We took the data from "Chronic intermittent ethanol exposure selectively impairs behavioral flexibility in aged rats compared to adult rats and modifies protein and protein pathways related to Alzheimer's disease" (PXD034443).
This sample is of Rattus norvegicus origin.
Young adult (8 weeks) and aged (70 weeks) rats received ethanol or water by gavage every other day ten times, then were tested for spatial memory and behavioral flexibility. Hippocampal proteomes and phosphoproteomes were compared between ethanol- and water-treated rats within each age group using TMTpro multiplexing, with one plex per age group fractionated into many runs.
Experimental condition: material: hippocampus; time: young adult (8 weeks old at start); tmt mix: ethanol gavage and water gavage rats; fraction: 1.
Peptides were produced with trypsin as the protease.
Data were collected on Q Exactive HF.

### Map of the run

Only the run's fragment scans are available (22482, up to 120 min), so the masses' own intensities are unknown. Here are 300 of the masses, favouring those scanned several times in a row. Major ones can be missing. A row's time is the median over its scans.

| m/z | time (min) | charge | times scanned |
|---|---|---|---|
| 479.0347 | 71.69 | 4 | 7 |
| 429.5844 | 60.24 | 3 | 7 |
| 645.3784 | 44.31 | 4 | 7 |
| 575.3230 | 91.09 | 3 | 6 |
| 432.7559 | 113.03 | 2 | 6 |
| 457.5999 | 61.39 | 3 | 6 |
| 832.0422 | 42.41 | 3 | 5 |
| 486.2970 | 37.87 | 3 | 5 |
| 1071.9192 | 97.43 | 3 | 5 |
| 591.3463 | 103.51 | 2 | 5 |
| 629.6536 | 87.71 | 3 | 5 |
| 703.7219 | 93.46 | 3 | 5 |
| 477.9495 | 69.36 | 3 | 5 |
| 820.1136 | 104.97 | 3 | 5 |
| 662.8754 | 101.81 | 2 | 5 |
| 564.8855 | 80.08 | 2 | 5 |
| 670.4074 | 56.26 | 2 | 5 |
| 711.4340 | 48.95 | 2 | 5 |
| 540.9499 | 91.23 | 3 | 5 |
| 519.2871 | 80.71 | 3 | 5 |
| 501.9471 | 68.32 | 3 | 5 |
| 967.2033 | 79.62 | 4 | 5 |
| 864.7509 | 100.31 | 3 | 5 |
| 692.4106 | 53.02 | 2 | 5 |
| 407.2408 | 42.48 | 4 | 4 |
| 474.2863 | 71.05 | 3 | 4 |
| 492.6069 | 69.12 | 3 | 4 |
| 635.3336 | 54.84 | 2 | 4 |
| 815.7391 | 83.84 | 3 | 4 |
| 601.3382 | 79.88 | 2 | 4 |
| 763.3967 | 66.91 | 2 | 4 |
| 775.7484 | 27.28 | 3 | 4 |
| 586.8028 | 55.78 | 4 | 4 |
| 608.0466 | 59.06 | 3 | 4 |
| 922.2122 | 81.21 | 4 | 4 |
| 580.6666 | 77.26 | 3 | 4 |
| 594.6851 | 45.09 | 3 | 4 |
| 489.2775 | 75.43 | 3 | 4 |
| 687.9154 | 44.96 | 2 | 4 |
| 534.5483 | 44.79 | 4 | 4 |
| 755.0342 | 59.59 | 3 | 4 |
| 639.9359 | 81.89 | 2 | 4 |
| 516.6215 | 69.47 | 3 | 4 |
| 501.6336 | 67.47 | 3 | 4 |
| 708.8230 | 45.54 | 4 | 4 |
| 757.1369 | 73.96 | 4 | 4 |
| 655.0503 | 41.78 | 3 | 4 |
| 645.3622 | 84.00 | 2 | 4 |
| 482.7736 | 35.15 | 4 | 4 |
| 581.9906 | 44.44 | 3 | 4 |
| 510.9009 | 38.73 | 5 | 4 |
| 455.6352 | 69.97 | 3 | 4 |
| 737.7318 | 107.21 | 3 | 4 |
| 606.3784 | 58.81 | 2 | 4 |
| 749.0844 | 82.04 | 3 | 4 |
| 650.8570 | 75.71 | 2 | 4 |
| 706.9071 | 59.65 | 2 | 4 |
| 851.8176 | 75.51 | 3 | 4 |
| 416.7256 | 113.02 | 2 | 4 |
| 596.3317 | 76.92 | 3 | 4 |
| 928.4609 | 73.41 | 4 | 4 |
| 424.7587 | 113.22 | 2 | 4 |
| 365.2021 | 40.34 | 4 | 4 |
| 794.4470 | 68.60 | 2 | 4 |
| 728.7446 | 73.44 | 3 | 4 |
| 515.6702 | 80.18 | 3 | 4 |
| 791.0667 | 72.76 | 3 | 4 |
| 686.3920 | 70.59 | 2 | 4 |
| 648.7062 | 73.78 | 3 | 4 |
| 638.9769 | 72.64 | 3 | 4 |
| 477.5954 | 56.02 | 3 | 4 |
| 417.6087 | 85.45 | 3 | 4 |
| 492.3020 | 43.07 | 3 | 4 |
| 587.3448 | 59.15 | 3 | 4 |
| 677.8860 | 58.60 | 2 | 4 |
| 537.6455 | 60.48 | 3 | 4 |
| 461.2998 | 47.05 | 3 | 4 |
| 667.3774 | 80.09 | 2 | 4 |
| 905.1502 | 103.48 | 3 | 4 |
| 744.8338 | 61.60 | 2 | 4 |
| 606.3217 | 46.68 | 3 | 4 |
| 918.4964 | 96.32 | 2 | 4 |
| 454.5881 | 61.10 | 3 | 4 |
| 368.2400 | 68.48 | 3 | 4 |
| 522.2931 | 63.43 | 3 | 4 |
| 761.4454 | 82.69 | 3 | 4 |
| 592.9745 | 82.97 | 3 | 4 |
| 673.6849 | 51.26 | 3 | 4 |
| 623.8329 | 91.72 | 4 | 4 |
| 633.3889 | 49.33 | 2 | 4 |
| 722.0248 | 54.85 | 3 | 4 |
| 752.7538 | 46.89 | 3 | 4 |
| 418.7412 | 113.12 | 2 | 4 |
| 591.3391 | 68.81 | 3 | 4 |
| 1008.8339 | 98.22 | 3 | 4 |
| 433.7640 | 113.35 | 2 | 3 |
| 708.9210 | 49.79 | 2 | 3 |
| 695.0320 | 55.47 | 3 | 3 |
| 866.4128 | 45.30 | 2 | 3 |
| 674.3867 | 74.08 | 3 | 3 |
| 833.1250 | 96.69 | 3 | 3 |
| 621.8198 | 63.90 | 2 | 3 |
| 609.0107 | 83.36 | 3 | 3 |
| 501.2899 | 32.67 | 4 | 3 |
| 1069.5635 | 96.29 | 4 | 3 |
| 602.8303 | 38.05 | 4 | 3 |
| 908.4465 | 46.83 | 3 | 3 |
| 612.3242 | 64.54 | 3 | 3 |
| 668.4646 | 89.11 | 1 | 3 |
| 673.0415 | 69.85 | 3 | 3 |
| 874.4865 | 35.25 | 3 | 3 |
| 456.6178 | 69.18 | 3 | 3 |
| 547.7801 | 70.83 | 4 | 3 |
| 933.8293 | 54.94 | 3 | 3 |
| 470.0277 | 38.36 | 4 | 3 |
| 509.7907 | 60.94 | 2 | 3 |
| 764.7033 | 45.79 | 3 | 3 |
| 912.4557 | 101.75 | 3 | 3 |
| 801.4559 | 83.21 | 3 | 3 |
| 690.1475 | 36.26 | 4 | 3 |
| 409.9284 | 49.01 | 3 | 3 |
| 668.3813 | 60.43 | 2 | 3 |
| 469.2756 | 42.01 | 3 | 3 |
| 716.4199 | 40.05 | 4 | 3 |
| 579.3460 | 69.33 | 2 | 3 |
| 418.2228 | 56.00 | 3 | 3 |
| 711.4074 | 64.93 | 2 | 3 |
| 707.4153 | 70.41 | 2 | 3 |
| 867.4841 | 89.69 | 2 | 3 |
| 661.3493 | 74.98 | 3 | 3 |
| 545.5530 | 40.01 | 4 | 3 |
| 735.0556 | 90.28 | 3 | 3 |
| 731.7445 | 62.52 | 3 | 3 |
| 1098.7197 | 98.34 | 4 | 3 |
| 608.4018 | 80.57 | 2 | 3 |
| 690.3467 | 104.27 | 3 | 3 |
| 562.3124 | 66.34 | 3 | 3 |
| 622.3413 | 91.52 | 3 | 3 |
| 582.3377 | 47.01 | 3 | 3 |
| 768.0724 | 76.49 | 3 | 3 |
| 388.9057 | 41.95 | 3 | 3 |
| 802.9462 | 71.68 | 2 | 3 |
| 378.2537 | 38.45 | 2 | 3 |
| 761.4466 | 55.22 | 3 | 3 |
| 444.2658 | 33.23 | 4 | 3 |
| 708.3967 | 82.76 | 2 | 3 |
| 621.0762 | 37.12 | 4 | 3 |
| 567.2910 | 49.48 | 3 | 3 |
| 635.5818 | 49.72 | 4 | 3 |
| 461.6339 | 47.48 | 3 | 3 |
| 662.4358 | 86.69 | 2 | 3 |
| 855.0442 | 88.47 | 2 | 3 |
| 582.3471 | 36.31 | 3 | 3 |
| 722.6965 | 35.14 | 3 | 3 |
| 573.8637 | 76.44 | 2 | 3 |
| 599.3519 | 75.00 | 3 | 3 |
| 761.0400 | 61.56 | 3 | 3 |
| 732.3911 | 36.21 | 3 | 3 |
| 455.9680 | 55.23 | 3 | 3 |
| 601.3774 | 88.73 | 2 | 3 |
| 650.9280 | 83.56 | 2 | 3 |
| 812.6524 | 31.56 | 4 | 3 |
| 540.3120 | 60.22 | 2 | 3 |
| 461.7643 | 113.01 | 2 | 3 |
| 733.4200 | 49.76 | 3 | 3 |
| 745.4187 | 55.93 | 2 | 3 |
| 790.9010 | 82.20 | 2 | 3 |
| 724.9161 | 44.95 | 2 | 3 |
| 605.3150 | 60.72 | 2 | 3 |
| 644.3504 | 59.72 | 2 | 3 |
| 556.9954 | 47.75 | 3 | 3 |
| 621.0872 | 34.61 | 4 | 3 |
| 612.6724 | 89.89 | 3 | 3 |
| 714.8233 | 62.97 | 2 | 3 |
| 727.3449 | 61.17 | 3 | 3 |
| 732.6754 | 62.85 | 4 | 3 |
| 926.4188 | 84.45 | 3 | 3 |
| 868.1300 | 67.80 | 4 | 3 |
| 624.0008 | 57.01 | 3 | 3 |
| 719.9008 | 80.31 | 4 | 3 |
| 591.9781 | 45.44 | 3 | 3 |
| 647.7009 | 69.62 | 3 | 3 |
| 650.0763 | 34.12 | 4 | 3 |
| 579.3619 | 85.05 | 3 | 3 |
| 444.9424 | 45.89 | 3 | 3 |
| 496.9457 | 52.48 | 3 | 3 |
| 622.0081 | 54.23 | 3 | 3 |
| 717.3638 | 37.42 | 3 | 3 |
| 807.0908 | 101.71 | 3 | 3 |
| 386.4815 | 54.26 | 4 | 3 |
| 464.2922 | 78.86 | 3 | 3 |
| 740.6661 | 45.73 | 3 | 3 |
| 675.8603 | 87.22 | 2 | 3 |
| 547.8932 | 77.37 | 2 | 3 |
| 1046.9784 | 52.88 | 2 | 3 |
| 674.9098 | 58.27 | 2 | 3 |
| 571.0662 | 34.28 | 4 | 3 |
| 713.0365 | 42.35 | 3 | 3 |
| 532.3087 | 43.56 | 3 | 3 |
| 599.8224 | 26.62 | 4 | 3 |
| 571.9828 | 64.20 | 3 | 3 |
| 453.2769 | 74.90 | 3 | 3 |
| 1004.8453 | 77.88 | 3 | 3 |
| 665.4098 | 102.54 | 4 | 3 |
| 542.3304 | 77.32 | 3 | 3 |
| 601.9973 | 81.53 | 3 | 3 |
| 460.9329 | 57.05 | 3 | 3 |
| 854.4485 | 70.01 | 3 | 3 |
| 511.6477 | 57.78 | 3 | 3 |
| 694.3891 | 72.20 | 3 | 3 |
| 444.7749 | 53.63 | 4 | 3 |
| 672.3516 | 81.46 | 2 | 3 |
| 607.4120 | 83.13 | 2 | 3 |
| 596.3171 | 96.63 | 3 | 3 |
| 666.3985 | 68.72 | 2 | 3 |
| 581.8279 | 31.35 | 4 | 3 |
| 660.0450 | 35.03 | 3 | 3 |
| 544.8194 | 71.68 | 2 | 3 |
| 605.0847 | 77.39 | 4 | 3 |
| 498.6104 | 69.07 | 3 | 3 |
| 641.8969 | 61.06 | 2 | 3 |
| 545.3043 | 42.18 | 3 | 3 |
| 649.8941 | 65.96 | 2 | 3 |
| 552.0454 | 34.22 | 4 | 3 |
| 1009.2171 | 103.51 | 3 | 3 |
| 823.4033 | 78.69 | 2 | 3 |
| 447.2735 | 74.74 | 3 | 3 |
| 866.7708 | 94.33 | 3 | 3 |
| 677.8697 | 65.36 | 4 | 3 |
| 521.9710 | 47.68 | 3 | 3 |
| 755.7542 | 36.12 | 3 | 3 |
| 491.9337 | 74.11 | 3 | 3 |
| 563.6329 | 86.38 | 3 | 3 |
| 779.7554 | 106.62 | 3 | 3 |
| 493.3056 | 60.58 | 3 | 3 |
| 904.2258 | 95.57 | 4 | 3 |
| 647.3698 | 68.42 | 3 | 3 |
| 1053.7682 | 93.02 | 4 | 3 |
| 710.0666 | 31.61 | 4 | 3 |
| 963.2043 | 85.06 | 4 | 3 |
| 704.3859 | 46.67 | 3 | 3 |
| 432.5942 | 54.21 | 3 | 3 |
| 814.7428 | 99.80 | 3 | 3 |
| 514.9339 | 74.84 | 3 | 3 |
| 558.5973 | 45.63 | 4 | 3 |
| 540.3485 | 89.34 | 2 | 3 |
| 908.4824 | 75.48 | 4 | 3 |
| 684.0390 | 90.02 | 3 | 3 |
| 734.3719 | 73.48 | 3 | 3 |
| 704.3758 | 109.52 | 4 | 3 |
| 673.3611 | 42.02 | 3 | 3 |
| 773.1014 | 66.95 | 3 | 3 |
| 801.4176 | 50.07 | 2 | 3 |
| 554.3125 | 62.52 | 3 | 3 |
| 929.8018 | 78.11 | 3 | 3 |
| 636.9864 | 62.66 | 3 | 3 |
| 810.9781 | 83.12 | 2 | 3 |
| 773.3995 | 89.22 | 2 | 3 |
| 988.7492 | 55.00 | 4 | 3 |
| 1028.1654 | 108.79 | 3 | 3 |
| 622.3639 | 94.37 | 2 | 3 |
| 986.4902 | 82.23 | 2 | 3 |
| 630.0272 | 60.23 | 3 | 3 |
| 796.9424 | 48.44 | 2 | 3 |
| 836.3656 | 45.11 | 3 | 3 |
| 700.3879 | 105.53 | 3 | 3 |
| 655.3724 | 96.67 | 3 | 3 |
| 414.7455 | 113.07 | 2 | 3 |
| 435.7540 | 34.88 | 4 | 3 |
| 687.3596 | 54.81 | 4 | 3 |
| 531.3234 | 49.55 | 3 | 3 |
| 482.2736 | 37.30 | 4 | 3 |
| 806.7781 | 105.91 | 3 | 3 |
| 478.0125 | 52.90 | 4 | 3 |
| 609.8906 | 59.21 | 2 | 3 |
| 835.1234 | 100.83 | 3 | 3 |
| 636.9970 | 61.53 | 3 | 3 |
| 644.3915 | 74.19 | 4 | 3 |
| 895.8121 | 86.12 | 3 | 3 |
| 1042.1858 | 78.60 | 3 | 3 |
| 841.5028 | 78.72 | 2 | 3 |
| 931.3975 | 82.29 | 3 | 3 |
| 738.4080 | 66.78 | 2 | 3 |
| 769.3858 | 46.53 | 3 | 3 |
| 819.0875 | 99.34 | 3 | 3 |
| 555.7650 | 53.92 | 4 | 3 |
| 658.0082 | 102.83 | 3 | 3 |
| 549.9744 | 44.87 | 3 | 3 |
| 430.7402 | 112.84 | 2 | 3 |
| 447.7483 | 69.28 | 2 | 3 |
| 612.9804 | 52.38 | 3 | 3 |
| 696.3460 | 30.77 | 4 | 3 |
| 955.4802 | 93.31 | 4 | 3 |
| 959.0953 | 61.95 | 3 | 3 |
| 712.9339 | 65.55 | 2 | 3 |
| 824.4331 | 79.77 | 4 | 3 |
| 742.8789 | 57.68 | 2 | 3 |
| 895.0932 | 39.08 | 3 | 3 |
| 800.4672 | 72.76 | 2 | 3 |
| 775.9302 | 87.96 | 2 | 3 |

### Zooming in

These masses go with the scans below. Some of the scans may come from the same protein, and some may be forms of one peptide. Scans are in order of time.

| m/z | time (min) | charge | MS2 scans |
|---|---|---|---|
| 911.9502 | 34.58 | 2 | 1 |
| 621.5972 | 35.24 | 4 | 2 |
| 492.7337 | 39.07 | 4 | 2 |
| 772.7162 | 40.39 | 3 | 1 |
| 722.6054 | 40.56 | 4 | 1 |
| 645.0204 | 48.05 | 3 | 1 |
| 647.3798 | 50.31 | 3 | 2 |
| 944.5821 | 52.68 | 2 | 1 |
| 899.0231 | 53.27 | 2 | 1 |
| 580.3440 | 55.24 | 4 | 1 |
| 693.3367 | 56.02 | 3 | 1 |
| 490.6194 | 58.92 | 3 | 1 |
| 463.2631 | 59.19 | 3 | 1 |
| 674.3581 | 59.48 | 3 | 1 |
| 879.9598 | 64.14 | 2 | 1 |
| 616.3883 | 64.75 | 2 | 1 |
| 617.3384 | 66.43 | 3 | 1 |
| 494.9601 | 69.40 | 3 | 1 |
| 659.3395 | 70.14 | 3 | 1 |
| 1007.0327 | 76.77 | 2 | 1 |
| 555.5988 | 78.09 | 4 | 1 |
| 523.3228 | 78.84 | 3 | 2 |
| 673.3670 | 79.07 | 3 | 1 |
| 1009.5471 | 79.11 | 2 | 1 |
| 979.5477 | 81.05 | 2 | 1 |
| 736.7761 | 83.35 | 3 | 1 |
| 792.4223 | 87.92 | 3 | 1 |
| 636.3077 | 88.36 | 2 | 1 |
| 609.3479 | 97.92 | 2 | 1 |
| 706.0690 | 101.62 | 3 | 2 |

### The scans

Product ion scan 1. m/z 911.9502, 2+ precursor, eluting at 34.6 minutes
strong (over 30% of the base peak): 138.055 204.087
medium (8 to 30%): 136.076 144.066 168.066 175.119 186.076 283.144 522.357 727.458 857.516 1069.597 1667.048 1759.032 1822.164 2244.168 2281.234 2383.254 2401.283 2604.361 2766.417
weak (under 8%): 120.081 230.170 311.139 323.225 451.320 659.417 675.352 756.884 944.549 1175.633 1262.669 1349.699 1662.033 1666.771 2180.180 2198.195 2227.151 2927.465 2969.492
What each peak is: 451.320 y1; 522.357 y2; 659.417 y3; 857.516 y5; 944.549 y6; 1175.633 y9; 1262.669 y10; 1349.699 y11; 675.352 y11^2; 756.884 y12^2; 311.139 b2; 283.144 a2; 120.081 imm(F); 136.076 imm(Y)
Assignment: FYYSSGSSSPTHAK(+304.21)
Probability: 0.99

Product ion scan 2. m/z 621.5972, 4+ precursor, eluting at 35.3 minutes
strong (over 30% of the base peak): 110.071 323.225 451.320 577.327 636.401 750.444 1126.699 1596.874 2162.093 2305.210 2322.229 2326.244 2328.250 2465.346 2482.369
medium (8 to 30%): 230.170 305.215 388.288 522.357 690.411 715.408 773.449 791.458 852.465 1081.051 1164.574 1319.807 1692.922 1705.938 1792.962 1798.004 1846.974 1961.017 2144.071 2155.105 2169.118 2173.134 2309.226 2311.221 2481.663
What each peak is: 451.320 y1; 522.357 y2; 636.401 y3; 750.444 y4; 1319.807 y6; 1692.922 y9; 577.327 b3; 690.411 b4; 791.458 b5; 1164.574 b8; 1596.874 b9; 773.449 b5-H2O; 110.071 imm(H); 305.215 intact tag
Assignment: (+304.21)-TGNLTEEDK(+304.21)HNNAK(+304.21)
Probability: 0.99

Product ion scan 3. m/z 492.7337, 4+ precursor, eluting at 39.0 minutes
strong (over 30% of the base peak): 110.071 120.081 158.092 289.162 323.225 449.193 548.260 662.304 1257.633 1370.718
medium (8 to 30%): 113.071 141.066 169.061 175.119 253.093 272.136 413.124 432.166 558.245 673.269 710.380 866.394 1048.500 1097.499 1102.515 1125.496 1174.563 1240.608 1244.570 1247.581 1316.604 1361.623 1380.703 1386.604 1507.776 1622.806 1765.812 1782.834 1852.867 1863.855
What each peak is: 175.119 y1; 289.162 y2; 449.193 y3; 548.260 y4; 662.304 y5; 866.394 y7; 158.092 y1-NH3; 272.136 y2-NH3; 432.166 y3-NH3; 1048.500 y9-H2O; 253.093 internal DH; 413.124 internal C(+57.02)DH; 110.071 imm(H); 120.081 imm(F)
Assignment: (+304.21)-NAC(+57.02)DHLSGFNVC(+57.02)NR
Probability: 0.90

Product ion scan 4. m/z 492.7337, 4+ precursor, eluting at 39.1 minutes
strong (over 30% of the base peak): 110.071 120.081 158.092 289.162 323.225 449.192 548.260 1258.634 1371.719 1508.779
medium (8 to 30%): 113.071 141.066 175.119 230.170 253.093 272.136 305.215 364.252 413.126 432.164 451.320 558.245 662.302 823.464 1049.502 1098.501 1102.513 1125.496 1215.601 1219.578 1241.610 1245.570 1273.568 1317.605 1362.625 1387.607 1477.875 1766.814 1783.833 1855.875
The same precursor as scan 3 and at about the same time. Recurring here: scan 3's y1, y2, y3, y4 and y5.
What each peak is: 175.119 y1; 289.162 y2; 449.192 y3; 548.260 y4; 662.302 y5; 1102.513 b7; 158.092 y1-NH3; 272.136 y2-NH3; 432.164 y3-NH3; 253.093 internal DH; 413.126 internal C(+57.02)DH; 110.071 imm(H); 120.081 imm(F); 305.215 intact tag
Assignment: (+304.21)-NAC(+57.02)DHLSGFNVC(+57.02)NR
Probability: 0.90

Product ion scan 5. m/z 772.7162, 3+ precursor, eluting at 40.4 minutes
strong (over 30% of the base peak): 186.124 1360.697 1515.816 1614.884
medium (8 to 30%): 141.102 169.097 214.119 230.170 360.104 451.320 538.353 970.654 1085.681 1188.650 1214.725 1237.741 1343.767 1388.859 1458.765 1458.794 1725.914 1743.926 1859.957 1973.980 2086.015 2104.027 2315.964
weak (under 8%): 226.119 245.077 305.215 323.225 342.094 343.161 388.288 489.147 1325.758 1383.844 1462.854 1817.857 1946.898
What each peak is: 451.320 y1; 538.353 y2; 970.654 y3; 1085.681 y4; 1214.725 y5; 1343.767 y6; 1458.794 y7; 1515.816 y8; 1614.884 y9; 1743.926 y10; 1973.980 y12; 214.119 b2; 343.161 b3; 1325.758 y6-H2O; 1725.914 y10-H2O; 186.124 a2; 245.077 internal ED; 342.094 internal EDD-H2O; 360.104 internal EDD; 489.147 internal EDDE; 305.215 intact tag
Assignment: NVEDDEVGDEEDK(+304.21)SK(+304.21)
Probability: 0.99

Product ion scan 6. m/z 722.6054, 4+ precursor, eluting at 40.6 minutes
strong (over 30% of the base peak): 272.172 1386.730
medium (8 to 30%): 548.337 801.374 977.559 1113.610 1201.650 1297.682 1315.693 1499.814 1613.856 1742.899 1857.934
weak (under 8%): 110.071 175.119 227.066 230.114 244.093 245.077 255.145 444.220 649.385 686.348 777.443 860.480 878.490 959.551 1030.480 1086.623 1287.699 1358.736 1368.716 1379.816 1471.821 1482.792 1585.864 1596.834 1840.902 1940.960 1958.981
What each peak is: 175.119 y1; 272.172 y2; 444.220 y4; 686.348 y6; 801.374 y7; 1030.480 y9; 548.337 b2; 649.385 b3; 777.443 b4; 878.490 b5; 977.559 b6; 1201.650 b8; 1315.693 b9; 1386.730 b10; 1499.814 b11; 1613.856 b12; 1742.899 b13; 1857.934 b14; 1958.981 b15; 255.145 y2-NH3; 860.480 b5-H2O; 959.551 b6-H2O; 1297.682 b9-H2O; 1368.716 b10-H2O; 1482.792 b11-NH3; 1596.834 b12-NH3; 1840.902 b14-NH3; 1940.960 b15-H2O; 1287.699 a9; 1358.736 a10; 1471.821 a11; 1585.864 a12; 227.066 internal ED-H2O; 230.114 internal TQ; 244.093 internal NE; 245.077 internal ED; 110.071 imm(H)
Assignment: K(+304.21)DTQTVHSNALNEDTQDELGDPR
Probability: 0.99

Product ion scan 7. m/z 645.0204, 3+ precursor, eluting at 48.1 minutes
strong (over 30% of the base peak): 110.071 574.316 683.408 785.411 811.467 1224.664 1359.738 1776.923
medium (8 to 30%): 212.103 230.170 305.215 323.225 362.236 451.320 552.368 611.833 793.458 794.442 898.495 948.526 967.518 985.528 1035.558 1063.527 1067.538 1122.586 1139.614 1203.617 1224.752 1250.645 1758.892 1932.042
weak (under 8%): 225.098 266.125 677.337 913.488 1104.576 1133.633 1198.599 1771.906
What each peak is: 451.320 y1; 552.368 y2; 683.408 y3; 811.467 y4; 948.526 y5; 1035.558 y6; 1359.738 y9; 362.236 b1; 574.316 b3; 785.411 b5; 898.495 b6; 985.528 b7; 1122.586 b8; 1250.645 b9; 793.458 y4-H2O; 794.442 y4-NH3; 967.518 b7-H2O; 1104.576 b8-H2O; 212.103 internal PN; 225.098 internal SH; 266.125 internal HQ; 677.337 internal PNLSHQ; 110.071 imm(H); 305.215 intact tag
Assignment: (+304.21)-GPDPNLSHQMTK(+304.21)
Probability: 0.99

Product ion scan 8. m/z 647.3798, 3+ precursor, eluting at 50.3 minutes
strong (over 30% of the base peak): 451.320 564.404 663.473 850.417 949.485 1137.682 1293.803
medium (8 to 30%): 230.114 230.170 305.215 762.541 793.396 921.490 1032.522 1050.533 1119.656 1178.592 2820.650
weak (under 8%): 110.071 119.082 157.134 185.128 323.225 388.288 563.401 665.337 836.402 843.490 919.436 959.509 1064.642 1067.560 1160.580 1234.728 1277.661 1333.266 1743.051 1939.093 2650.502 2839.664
What each peak is: no ion series assigned
Assignment: no peptide assigned

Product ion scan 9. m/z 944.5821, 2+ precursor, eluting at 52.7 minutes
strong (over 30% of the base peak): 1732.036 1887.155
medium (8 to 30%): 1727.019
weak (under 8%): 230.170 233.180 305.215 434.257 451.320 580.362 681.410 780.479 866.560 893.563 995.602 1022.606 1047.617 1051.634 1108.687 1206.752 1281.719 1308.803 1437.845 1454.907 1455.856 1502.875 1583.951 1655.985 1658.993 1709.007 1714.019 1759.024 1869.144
What each peak is: 451.320 y1; 580.362 y2; 681.410 y3; 780.479 y4; 893.563 y5; 1022.606 y6; 1454.907 y7; 434.257 b1; 866.560 b2; 995.602 b3; 1108.687 b4; 1308.803 b6; 1437.845 b7; 305.215 intact tag
Assignment: (+304.21)-EK(+304.21)ELVTEK(+304.21)
Probability: 0.99

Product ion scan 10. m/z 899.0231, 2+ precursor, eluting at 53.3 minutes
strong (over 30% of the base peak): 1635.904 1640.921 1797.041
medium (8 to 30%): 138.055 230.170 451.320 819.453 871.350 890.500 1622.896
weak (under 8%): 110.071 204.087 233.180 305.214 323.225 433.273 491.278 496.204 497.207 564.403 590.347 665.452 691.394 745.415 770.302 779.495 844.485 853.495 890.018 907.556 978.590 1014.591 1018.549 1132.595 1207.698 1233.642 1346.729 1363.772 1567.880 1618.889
What each peak is: 451.320 y1; 564.403 y2; 665.452 y3; 779.495 y4; 907.556 y5; 978.590 y6; 1207.698 y8; 491.278 b2; 590.347 b3; 691.394 b4; 819.453 b5; 1018.549 b7; 1132.595 b8; 1233.642 b9; 1346.729 b10; 890.018 prec-H2O^2; 1797.041 prec; 305.214 intact tag
Assignment: (+304.21)-GEVTQAQNTLK(+304.21)
Probability: 0.99

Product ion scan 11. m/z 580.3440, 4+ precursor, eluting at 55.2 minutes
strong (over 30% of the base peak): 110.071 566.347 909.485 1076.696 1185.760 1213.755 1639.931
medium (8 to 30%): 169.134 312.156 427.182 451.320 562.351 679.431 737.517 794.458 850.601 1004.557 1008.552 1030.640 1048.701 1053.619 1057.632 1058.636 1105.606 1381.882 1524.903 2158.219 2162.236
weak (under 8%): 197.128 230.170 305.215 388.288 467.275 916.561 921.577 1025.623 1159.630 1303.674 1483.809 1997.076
What each peak is: 451.320 y1; 566.347 y2; 679.431 y3; 794.458 y4; 909.485 y5; 1008.552 y6; 1105.606 y7; 737.517 b1; 850.601 b2; 1076.696 b4; 1213.755 b5; 1524.903 b8; 1639.931 b9; 1048.701 a4; 1185.760 a5; 169.134 internal PV-CO; 197.128 internal PV; 312.156 internal PVD; 427.182 internal PVDD; 110.071 imm(H); 305.215 intact tag
Assignment: (+304.21)-K(+304.21)LPEHPVDDIDK(+304.21)
Probability: 0.99

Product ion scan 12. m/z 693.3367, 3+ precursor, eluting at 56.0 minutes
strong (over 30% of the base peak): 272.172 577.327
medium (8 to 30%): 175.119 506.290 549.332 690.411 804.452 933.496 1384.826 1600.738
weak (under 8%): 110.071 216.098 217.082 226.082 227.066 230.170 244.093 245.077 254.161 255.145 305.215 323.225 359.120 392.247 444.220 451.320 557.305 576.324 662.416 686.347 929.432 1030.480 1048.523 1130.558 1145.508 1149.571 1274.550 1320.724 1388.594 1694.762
Compared with scan 6, the neutral mass is about 809.40 Da lighter. The peaks in common include scan 6's y1, y2, y4, y6 and y9. Shifted by that mass: scan 6's b8 to 392.247 (b1 here), b9 to 506.290 (b2 here), b10 to 577.327 (b3 here), b11 to 690.411 (b4 here), b12 to 804.452 (b5 here).
What each peak is: 175.119 y1; 272.172 y2; 444.220 y4; 557.305 y5; 686.347 y6; 929.432 y8; 1030.480 y9; 1145.508 y10; 1274.550 y11; 1388.594 y12; 392.247 b1; 506.290 b2; 577.327 b3; 690.411 b4; 804.452 b5; 933.496 b6; 1048.523 b7; 1149.571 b8; 254.161 y2-H2O; 255.145 y2-NH3; 549.332 a3; 662.416 a4; 216.098 internal NE-CO; 217.082 internal DT; 226.082 internal NE-H2O; 227.066 internal ED-H2O; 244.093 internal NE; 245.077 internal ED; 359.120 internal NED; 305.215 intact tag
Assignment: (+304.21)-SNALNEDTQDELGDPR
Probability: 0.99

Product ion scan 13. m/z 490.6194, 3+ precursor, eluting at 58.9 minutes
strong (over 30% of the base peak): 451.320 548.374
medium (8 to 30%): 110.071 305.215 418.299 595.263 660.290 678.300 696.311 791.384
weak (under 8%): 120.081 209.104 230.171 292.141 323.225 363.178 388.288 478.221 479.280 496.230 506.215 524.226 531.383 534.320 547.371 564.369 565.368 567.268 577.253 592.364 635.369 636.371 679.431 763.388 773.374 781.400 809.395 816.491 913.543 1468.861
What each peak is: no ion series assigned
Assignment: no reliable match

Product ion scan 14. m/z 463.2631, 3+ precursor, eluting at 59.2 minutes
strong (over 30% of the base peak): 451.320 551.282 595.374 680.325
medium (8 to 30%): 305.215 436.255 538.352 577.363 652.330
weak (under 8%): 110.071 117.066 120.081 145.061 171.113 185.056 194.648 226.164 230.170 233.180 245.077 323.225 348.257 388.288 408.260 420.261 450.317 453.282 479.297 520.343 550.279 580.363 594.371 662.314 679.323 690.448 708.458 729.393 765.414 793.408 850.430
What each peak is: 451.320 y1; 226.164 y1^2; 538.352 y2; 595.374 y3; 708.458 y4; 436.255 b1; 551.282 b2; 680.325 b3; 793.408 b4; 850.430 b5; 520.343 y2-H2O; 577.363 y3-H2O; 690.448 y4-H2O; 662.314 b3-H2O; 408.260 a1; 652.330 a3; 765.414 a4; 117.066 internal GS-CO; 145.061 internal GS; 171.113 internal LG; 245.077 internal DE; 305.215 intact tag
Assignment: (+304.21)-MDELGSK(+304.21)
Probability: 0.99

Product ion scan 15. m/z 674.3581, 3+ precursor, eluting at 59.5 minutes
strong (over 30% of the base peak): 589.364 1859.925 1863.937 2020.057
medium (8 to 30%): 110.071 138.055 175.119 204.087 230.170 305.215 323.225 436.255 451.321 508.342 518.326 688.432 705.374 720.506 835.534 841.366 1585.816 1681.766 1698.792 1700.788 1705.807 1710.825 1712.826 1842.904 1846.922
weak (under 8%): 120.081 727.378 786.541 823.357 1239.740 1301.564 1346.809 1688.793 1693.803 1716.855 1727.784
What each peak is: 175.119 y1; 720.506 y3; 835.534 y4; 1585.816 y11; 436.255 b1; 727.378 b4; 1301.564 b9; 120.081 imm(F); 305.215 intact tag
Assignment: (+304.21)-MSGFNETDDLK(+304.21)R
Probability: 0.80
Alternatives: other [0.20]

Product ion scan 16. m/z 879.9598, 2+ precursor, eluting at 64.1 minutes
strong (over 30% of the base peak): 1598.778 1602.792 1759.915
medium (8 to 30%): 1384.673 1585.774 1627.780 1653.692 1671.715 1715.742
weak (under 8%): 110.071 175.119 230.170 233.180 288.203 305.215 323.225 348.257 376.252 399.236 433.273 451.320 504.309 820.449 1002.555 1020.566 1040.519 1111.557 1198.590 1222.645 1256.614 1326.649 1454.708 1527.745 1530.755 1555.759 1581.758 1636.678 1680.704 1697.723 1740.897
What each peak is: 175.119 y1; 1040.519 y10; 1111.557 y11; 1198.590 y12; 1326.649 y14; 376.252 b1; 433.273 b2; 504.309 b3; 820.449 b7; 1020.566 b9; 1222.645 b11; 1002.555 b9-H2O; 348.257 a1; 305.215 intact tag
Assignment: (+304.21)-AGAGSATLSMAYAGAR
Probability: 0.90

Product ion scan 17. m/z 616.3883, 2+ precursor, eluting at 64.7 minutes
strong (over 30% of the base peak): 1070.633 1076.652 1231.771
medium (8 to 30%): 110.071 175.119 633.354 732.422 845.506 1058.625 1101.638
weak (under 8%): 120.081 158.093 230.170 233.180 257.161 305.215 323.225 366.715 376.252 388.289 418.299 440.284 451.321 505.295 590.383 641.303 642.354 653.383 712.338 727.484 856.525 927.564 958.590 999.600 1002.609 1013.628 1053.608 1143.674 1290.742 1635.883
What each peak is: 175.119 y1; 727.484 y6; 856.525 y7; 376.252 b1; 505.295 b2; 633.354 b3; 732.422 b4; 845.506 b5; 958.590 b6; 158.093 y1-NH3; 257.161 y2-NH3; 1231.771 prec; 305.215 intact tag
Assignment: (+304.21)-AEQVILVR
Probability: 0.99

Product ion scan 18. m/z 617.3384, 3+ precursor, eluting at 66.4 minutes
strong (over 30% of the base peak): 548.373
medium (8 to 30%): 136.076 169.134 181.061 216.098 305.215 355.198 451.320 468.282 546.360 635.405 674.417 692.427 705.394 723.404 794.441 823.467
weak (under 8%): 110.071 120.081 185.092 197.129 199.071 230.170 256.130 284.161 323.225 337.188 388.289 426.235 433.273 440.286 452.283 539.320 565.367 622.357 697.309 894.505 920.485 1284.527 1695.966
What each peak is: 451.320 y1; 548.373 y2; 635.405 y3; 692.427 y4; 823.467 y5; 894.505 y6; 216.098 b2; 674.417 y4-H2O; 199.071 b2-NH3; 169.134 internal PV-CO; 185.092 internal SP; 197.129 internal PV; 284.161 internal PVS; 355.198 internal PVSA; 468.282 internal PVSAI; 539.320 internal PVSAIA; 305.215 intact tag
Assignment: SQPVSAIATTAMGSPK(+304.21)
Probability: 0.90

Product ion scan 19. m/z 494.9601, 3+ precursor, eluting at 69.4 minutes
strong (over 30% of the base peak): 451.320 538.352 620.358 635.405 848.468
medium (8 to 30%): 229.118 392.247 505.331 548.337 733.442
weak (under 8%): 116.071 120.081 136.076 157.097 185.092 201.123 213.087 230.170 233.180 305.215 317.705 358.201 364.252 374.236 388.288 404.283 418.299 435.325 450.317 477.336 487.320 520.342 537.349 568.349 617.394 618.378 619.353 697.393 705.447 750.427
What each peak is: 451.320 y1; 538.352 y2; 635.405 y3; 750.427 y4; 392.247 b1; 505.331 b2; 620.358 b3; 733.442 b4; 848.468 b5; 520.342 y2-H2O; 617.394 y3-H2O; 618.378 y3-NH3; 487.320 b2-H2O; 364.252 a1; 477.336 a2; 705.447 a4; 157.097 internal PS-CO; 185.092 internal PS; 201.123 internal LD-CO; 213.087 internal DP; 229.118 internal LD; 305.215 intact tag
Assignment: (+304.21)-SLDLDPSK(+304.21)
Probability: 0.99

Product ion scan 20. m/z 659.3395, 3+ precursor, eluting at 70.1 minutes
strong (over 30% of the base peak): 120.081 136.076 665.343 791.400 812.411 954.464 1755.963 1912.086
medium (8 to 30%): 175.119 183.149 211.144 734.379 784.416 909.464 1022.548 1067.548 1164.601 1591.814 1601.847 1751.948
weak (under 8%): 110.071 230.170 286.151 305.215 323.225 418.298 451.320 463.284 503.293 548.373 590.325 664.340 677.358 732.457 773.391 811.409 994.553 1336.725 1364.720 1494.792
What each peak is: 175.119 y1; 503.293 y4; 590.325 y5; 677.358 y6; 734.379 y7; 791.400 y8; 954.464 y9; 1067.548 y10; 1164.601 y11; 463.284 b2; 665.343 b4; 812.411 b5; 909.464 b6; 1022.548 b7; 286.151 y2-NH3; 773.391 y8-H2O; 784.416 a5; 994.553 a7; 183.149 internal PL-CO; 211.144 internal PL; 120.081 imm(F); 136.076 imm(Y); 305.215 intact tag
Assignment: (+304.21)-GTSDFPLYGGSSTVQR
Probability: 0.99

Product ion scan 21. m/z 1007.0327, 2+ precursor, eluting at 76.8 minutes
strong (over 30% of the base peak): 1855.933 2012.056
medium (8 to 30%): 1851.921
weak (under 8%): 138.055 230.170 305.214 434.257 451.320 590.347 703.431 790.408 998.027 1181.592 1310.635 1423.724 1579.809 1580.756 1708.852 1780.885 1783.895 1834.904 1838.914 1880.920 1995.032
What each peak is: 451.320 y1; 1310.635 y8; 1423.724 y9; 1579.809 y11; 790.408 y11^2; 434.257 b1; 590.347 b3; 703.431 b4; 998.027 prec-H2O^2; 305.214 intact tag
Assignment: (+304.21)-EGVIEC(+57.02)SFVQSK(+304.21) and a sodium ion in place of a proton (+21.982 Da), position not fixed by the fragments
Probability: 0.40
Alternatives: other [0.60]

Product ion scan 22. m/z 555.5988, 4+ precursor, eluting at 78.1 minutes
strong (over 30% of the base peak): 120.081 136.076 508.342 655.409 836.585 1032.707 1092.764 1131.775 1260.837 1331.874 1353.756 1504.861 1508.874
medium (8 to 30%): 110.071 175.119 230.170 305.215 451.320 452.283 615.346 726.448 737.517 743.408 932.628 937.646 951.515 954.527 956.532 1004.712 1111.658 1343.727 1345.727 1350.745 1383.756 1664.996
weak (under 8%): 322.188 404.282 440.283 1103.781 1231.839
What each peak is: 451.320 y1; 508.342 y2; 655.409 y3; 726.448 y4; 737.517 b1; 836.585 b2; 1032.707 b4; 1131.775 b5; 1004.712 a4; 1103.781 a5; 120.081 imm(F); 136.076 imm(Y); 305.215 intact tag
Assignment: (+304.21)-K(+304.21)VPVVQAYAFGK(+304.21)
Probability: 0.99

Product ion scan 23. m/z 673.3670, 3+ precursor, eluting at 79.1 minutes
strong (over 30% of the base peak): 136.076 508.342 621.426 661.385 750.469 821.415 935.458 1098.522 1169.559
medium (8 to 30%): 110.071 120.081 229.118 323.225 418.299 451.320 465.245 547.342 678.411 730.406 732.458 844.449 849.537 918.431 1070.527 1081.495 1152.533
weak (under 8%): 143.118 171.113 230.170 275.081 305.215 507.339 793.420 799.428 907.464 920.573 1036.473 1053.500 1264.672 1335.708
What each peak is: 451.320 y1; 508.342 y2; 621.426 y3; 750.469 y4; 849.537 y5; 920.573 y6; 418.299 b1; 547.342 b2; 661.385 b3; 821.415 b4; 935.458 b5; 1098.522 b6; 1169.559 b7; 732.458 y4-H2O; 918.431 b5-NH3; 1081.495 b6-NH3; 1152.533 b7-NH3; 793.420 a4; 907.464 a5; 1070.527 a6; 143.118 internal AV-CO; 171.113 internal AV; 229.118 internal VE; 275.081 internal NC(+57.02); 136.076 imm(Y); 305.215 intact tag
Assignment: (+304.21)-LENC(+57.02)NYAVELGK(+304.21)
Probability: 0.70
Alternatives: (+304.21)-IENC(+57.02)NYAVELGK(+304.21) [0.25]
The sequence fits with Ile and with Leu.

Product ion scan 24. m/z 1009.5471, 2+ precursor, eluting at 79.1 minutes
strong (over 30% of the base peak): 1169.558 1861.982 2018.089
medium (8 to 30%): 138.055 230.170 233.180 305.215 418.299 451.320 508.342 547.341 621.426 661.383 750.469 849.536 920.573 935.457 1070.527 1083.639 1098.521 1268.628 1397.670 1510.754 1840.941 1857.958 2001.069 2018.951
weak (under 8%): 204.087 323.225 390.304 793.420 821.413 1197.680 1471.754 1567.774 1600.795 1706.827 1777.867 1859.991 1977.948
What each peak is: 451.320 y1; 508.342 y2; 621.426 y3; 750.469 y4; 849.536 y5; 920.573 y6; 1083.639 y7; 1197.680 y8; 1471.754 y10; 1600.795 y11; 418.299 b1; 547.341 b2; 661.383 b3; 821.413 b4; 935.457 b5; 1098.521 b6; 1169.558 b7; 1268.628 b8; 1397.670 b9; 1510.754 b10; 1567.774 b11; 390.304 a1; 793.420 a4; 1070.527 a6; 2018.089 prec; 305.215 intact tag
Assignment: (+304.21)-LENC(+57.02)NYAVELGK(+304.21)
Probability: 0.70
Alternatives: (+304.21)-IENC(+57.02)NYAVELGK(+304.21) [0.25]
The sequence fits with Ile and with Leu.

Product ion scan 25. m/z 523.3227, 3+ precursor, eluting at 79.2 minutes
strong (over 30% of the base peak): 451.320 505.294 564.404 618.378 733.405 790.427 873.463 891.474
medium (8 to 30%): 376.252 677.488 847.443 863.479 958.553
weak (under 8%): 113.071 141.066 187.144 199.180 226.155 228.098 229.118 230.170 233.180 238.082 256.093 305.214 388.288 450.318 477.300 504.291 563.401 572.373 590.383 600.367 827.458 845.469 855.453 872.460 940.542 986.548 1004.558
What each peak is: 451.320 y1; 564.404 y2; 677.488 y3; 376.252 b1; 505.294 b2; 618.378 b3; 733.405 b4; 790.427 b5; 891.474 b6; 1004.558 b7; 600.367 b3-H2O; 873.463 b6-H2O; 986.548 b7-H2O; 477.300 a2; 590.383 a3; 863.479 a6; 229.118 internal LD; 305.214 intact tag
Assignment: (+304.21)-AELDGTILK(+304.21)
Probability: 0.99

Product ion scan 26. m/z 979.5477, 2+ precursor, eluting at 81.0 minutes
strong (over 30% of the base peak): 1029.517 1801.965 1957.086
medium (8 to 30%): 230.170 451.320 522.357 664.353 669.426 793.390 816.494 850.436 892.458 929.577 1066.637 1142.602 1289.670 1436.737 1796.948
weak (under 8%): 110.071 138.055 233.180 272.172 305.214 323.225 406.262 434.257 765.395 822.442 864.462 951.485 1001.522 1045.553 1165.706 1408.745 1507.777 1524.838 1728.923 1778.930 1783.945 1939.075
What each peak is: 451.320 y1; 522.357 y2; 669.426 y3; 816.494 y4; 929.577 y5; 1066.637 y6; 1165.706 y7; 1524.838 y10; 434.257 b1; 664.353 b3; 793.390 b4; 892.458 b5; 1029.517 b6; 1142.602 b7; 1289.670 b8; 1436.737 b9; 1507.777 b10; 406.262 a1; 765.395 a4; 864.462 a5; 1001.522 a6; 1408.745 a9; 110.071 imm(H); 305.214 intact tag
Assignment: (+304.21)-ETEEVHLFFAK(+304.21)
Probability: 0.99

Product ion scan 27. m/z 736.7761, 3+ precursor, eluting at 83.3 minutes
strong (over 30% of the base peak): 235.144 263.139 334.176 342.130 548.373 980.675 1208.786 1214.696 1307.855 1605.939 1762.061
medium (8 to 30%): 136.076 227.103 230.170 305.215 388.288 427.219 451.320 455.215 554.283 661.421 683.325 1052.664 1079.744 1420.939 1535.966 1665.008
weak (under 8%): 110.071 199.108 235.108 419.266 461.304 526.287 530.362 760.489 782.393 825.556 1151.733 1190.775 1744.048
What each peak is: 451.320 y1; 548.373 y2; 980.675 y3; 1079.744 y4; 1208.786 y5; 1307.855 y6; 1420.939 y7; 1535.966 y8; 1665.008 y9; 1762.061 y10; 263.139 b2; 334.176 b3; 530.362 y2-H2O; 1190.775 y5-H2O; 1744.048 y10-H2O; 235.144 a2; 199.108 internal PE-CO; 227.103 internal PE; 235.108 internal YA; 342.130 internal PED; 455.215 internal LPED; 554.283 internal PEDLV; 661.421 internal EVK(+304.21); 683.325 internal PEDLVE; 760.489 internal VEVK(+304.21); 136.076 imm(Y); 305.215 intact tag
Assignment: VYALPEDLVEVK(+304.21)PK(+304.21)
Probability: 0.99

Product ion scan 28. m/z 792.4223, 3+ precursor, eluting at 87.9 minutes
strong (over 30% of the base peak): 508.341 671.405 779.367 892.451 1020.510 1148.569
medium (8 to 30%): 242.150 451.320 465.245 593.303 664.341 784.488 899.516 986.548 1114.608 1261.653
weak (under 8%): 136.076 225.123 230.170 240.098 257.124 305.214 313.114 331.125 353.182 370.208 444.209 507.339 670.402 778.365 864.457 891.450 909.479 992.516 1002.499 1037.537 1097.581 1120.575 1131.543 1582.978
What each peak is: 451.320 y1; 508.341 y2; 671.405 y3; 784.488 y4; 899.516 y5; 986.548 y6; 1114.608 y7; 465.245 b1; 593.303 b2; 664.341 b3; 779.367 b4; 892.451 b5; 1020.510 b6; 1148.569 b7; 1261.653 b8; 1097.581 y7-NH3; 1002.499 b6-H2O; 1131.543 b7-NH3; 864.457 a5; 992.516 a6; 1120.575 a7; 242.150 internal LQ; 257.124 internal QQ; 313.114 internal QSD-H2O; 331.125 internal QSD; 370.208 internal LQQ; 444.209 internal LQSD; 136.076 imm(Y); 305.214 intact tag
Assignment: (+304.21)-C(+57.02)QADLQQLQSDLYGK(+304.21)
Probability: 0.99

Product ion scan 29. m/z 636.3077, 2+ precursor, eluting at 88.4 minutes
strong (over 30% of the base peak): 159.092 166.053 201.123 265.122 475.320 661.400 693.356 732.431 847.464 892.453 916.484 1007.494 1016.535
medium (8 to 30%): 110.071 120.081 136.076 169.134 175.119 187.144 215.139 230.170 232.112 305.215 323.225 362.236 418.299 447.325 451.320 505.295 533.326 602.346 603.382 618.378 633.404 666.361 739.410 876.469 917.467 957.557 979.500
What each peak is: 166.053 y1; 265.122 y2; 362.236 b1; 475.320 b2; 661.400 b3; 732.431 b4; 847.464 b5; 1007.494 b6; 201.123 y2-CH4SO; 447.325 a2; 633.404 a3; 979.500 a6; 159.092 imm(W); 305.215 intact tag
Assignment: (+304.21)-GLWADC(+57.02)VM(+15.99)
Probability: 0.99

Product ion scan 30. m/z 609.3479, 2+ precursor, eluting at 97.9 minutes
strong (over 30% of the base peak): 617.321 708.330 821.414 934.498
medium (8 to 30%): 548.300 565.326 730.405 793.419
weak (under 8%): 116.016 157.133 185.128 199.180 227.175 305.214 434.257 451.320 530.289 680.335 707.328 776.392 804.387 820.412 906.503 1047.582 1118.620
What each peak is: no ion series assigned
Assignment: no confident match

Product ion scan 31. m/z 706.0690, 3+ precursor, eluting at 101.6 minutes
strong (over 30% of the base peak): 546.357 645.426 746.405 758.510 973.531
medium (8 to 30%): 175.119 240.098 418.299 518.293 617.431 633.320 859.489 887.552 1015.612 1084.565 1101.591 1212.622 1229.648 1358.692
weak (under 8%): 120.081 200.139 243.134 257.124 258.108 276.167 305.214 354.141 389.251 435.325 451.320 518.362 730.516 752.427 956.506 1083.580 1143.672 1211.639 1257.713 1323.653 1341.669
What each peak is: 175.119 y1; 276.167 y2; 389.251 y3; 518.293 y4; 633.320 y5; 746.405 y6; 859.489 y7; 973.531 y8; 1101.591 y9; 1229.648 y10; 1358.692 y11; 418.299 b1; 546.357 b2; 645.426 b3; 758.510 b4; 887.552 b5; 1015.612 b6; 1143.672 b7; 1257.713 b8; 956.506 y8-NH3; 1083.580 y9-H2O; 1084.565 y9-NH3; 1211.639 y10-H2O; 1212.622 y10-NH3; 1341.669 y11-NH3; 518.362 a2; 617.431 a3; 730.516 a4; 240.098 internal EQ-H2O; 243.134 internal IE; 257.124 internal QQ; 258.108 internal EQ; 305.214 intact tag
Assignment: (+304.21)-LQVIEQQNIIDELTR
Probability: 0.99

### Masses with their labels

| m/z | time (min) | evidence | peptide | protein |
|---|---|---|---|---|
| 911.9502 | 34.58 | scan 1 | FYYSSGSSSPTHAK(+304.21) | Cldn11 |
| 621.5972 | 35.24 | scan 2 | (+304.21)-TGNLTEEDK(+304.21)HNNAK(+304.21) | Pls3 |
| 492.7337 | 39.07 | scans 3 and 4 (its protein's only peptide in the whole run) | (+304.21)-NAC(+57.02)DHLSGFNVC(+57.02)NR | Sf3b6 (rests on one peptide) |
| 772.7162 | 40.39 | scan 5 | NVEDDEVGDEEDK(+304.21)SK(+304.21) | Bltp2 |
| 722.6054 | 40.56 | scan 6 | K(+304.21)DTQTVHSNALNEDTQDELGDPR | Lrpap1 |
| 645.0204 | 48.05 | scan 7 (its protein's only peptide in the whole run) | (+304.21)-GPDPNLSHQMTK(+304.21) | Chrm5 (rests on one peptide) |
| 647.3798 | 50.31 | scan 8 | no label | - |
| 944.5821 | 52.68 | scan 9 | (+304.21)-EK(+304.21)ELVTEK(+304.21) | Eea1 |
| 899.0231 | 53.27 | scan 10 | (+304.21)-GEVTQAQNTLK(+304.21) | Eea1 |
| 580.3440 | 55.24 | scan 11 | (+304.21)-K(+304.21)LPEHPVDDIDK(+304.21) | Bltp2 |
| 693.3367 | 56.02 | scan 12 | (+304.21)-SNALNEDTQDELGDPR | Lrpap1 |
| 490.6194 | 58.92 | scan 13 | no label | - |
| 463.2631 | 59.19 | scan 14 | (+304.21)-MDELGSK(+304.21) | Cldn11 |
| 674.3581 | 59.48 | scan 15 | (+304.21)-MSGFNETDDLK(+304.21)R (uncertain) | Pls3, if the peptide is right |
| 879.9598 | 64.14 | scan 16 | (+304.21)-AGAGSATLSMAYAGAR | Mdh2 |
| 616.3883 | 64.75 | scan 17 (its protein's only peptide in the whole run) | (+304.21)-AEQVILVR | Nectin2 (rests on one peptide) |
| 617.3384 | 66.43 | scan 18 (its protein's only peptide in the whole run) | SQPVSAIATTAMGSPK(+304.21) | Tnc (rests on one peptide) |
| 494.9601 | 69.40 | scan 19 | (+304.21)-SLDLDPSK(+304.21) | Acaa2 |
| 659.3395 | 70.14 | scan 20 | (+304.21)-GTSDFPLYGGSSTVQR | Als2 |
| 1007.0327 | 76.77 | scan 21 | (+304.21)-EGVIEC(+57.02)SFVQSK(+304.21) plus a sodium ion in place of a proton (+21.982 Da), site not determined (only a guess) | Mdh2, if the peptide is right |
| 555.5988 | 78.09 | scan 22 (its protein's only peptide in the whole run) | (+304.21)-K(+304.21)VPVVQAYAFGK(+304.21) | Nt5e (rests on one peptide) |
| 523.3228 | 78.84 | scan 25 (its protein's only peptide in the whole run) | (+304.21)-AELDGTILK(+304.21) | Pspc1 (rests on one peptide) |
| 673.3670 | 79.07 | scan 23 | (+304.21)-LENC(+57.02)NYAVELGK(+304.21) (I or L uncertain) | Pls3 |
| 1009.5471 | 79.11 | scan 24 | (+304.21)-LENC(+57.02)NYAVELGK(+304.21) (I or L uncertain) | Pls3 |
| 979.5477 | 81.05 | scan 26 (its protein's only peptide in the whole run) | (+304.21)-ETEEVHLFFAK(+304.21) | Arhgef9 (rests on one peptide) |
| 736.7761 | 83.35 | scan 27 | VYALPEDLVEVK(+304.21)PK(+304.21) | Pls3 |
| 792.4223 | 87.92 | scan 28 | (+304.21)-C(+57.02)QADLQQLQSDLYGK(+304.21) | Eea1 |
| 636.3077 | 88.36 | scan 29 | (+304.21)-GLWADC(+57.02)VM(+15.99) | Cldn11 |
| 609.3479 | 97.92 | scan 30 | no label | - |
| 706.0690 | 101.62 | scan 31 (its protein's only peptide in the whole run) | (+304.21)-LQVIEQQNIIDELTR | Jakmip2 (rests on one peptide) |

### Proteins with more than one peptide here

- Scans 1, 14 and 29: 3 peptides of Claudin-11 (Cldn11, Q99P82). These scans cover residues 44-58 and 190-203 of its 207 residues.
- Scans 2, 23, 24 and 27: 3 peptides of Plastin-3 (Pls3, Q63598). These scans cover residues 460-471, 574-587 and 600-613 of its 630 residues. Scan 15 may belong here too.
- Scans 5 and 11: 2 peptides of Ribosomal protein S6 kinase related (Bltp2, F1LSX1). These scans cover residues 2034-2048 and 2093-2104 of its 2234 residues.
- Scans 6 and 12: 2 peptides of Alpha-2-macroglobulin receptor-associated protein (Lrpap1, Q99068). These scans cover residues 131-153 of its 360 residues.
- Scans 9, 10 and 28: 3 peptides of Early endosome antigen 1 (Eea1, A0A8I6AIN6). These scans cover residues 1085-1095, 1171-1185 and 1263-1270 of its 1558 residues.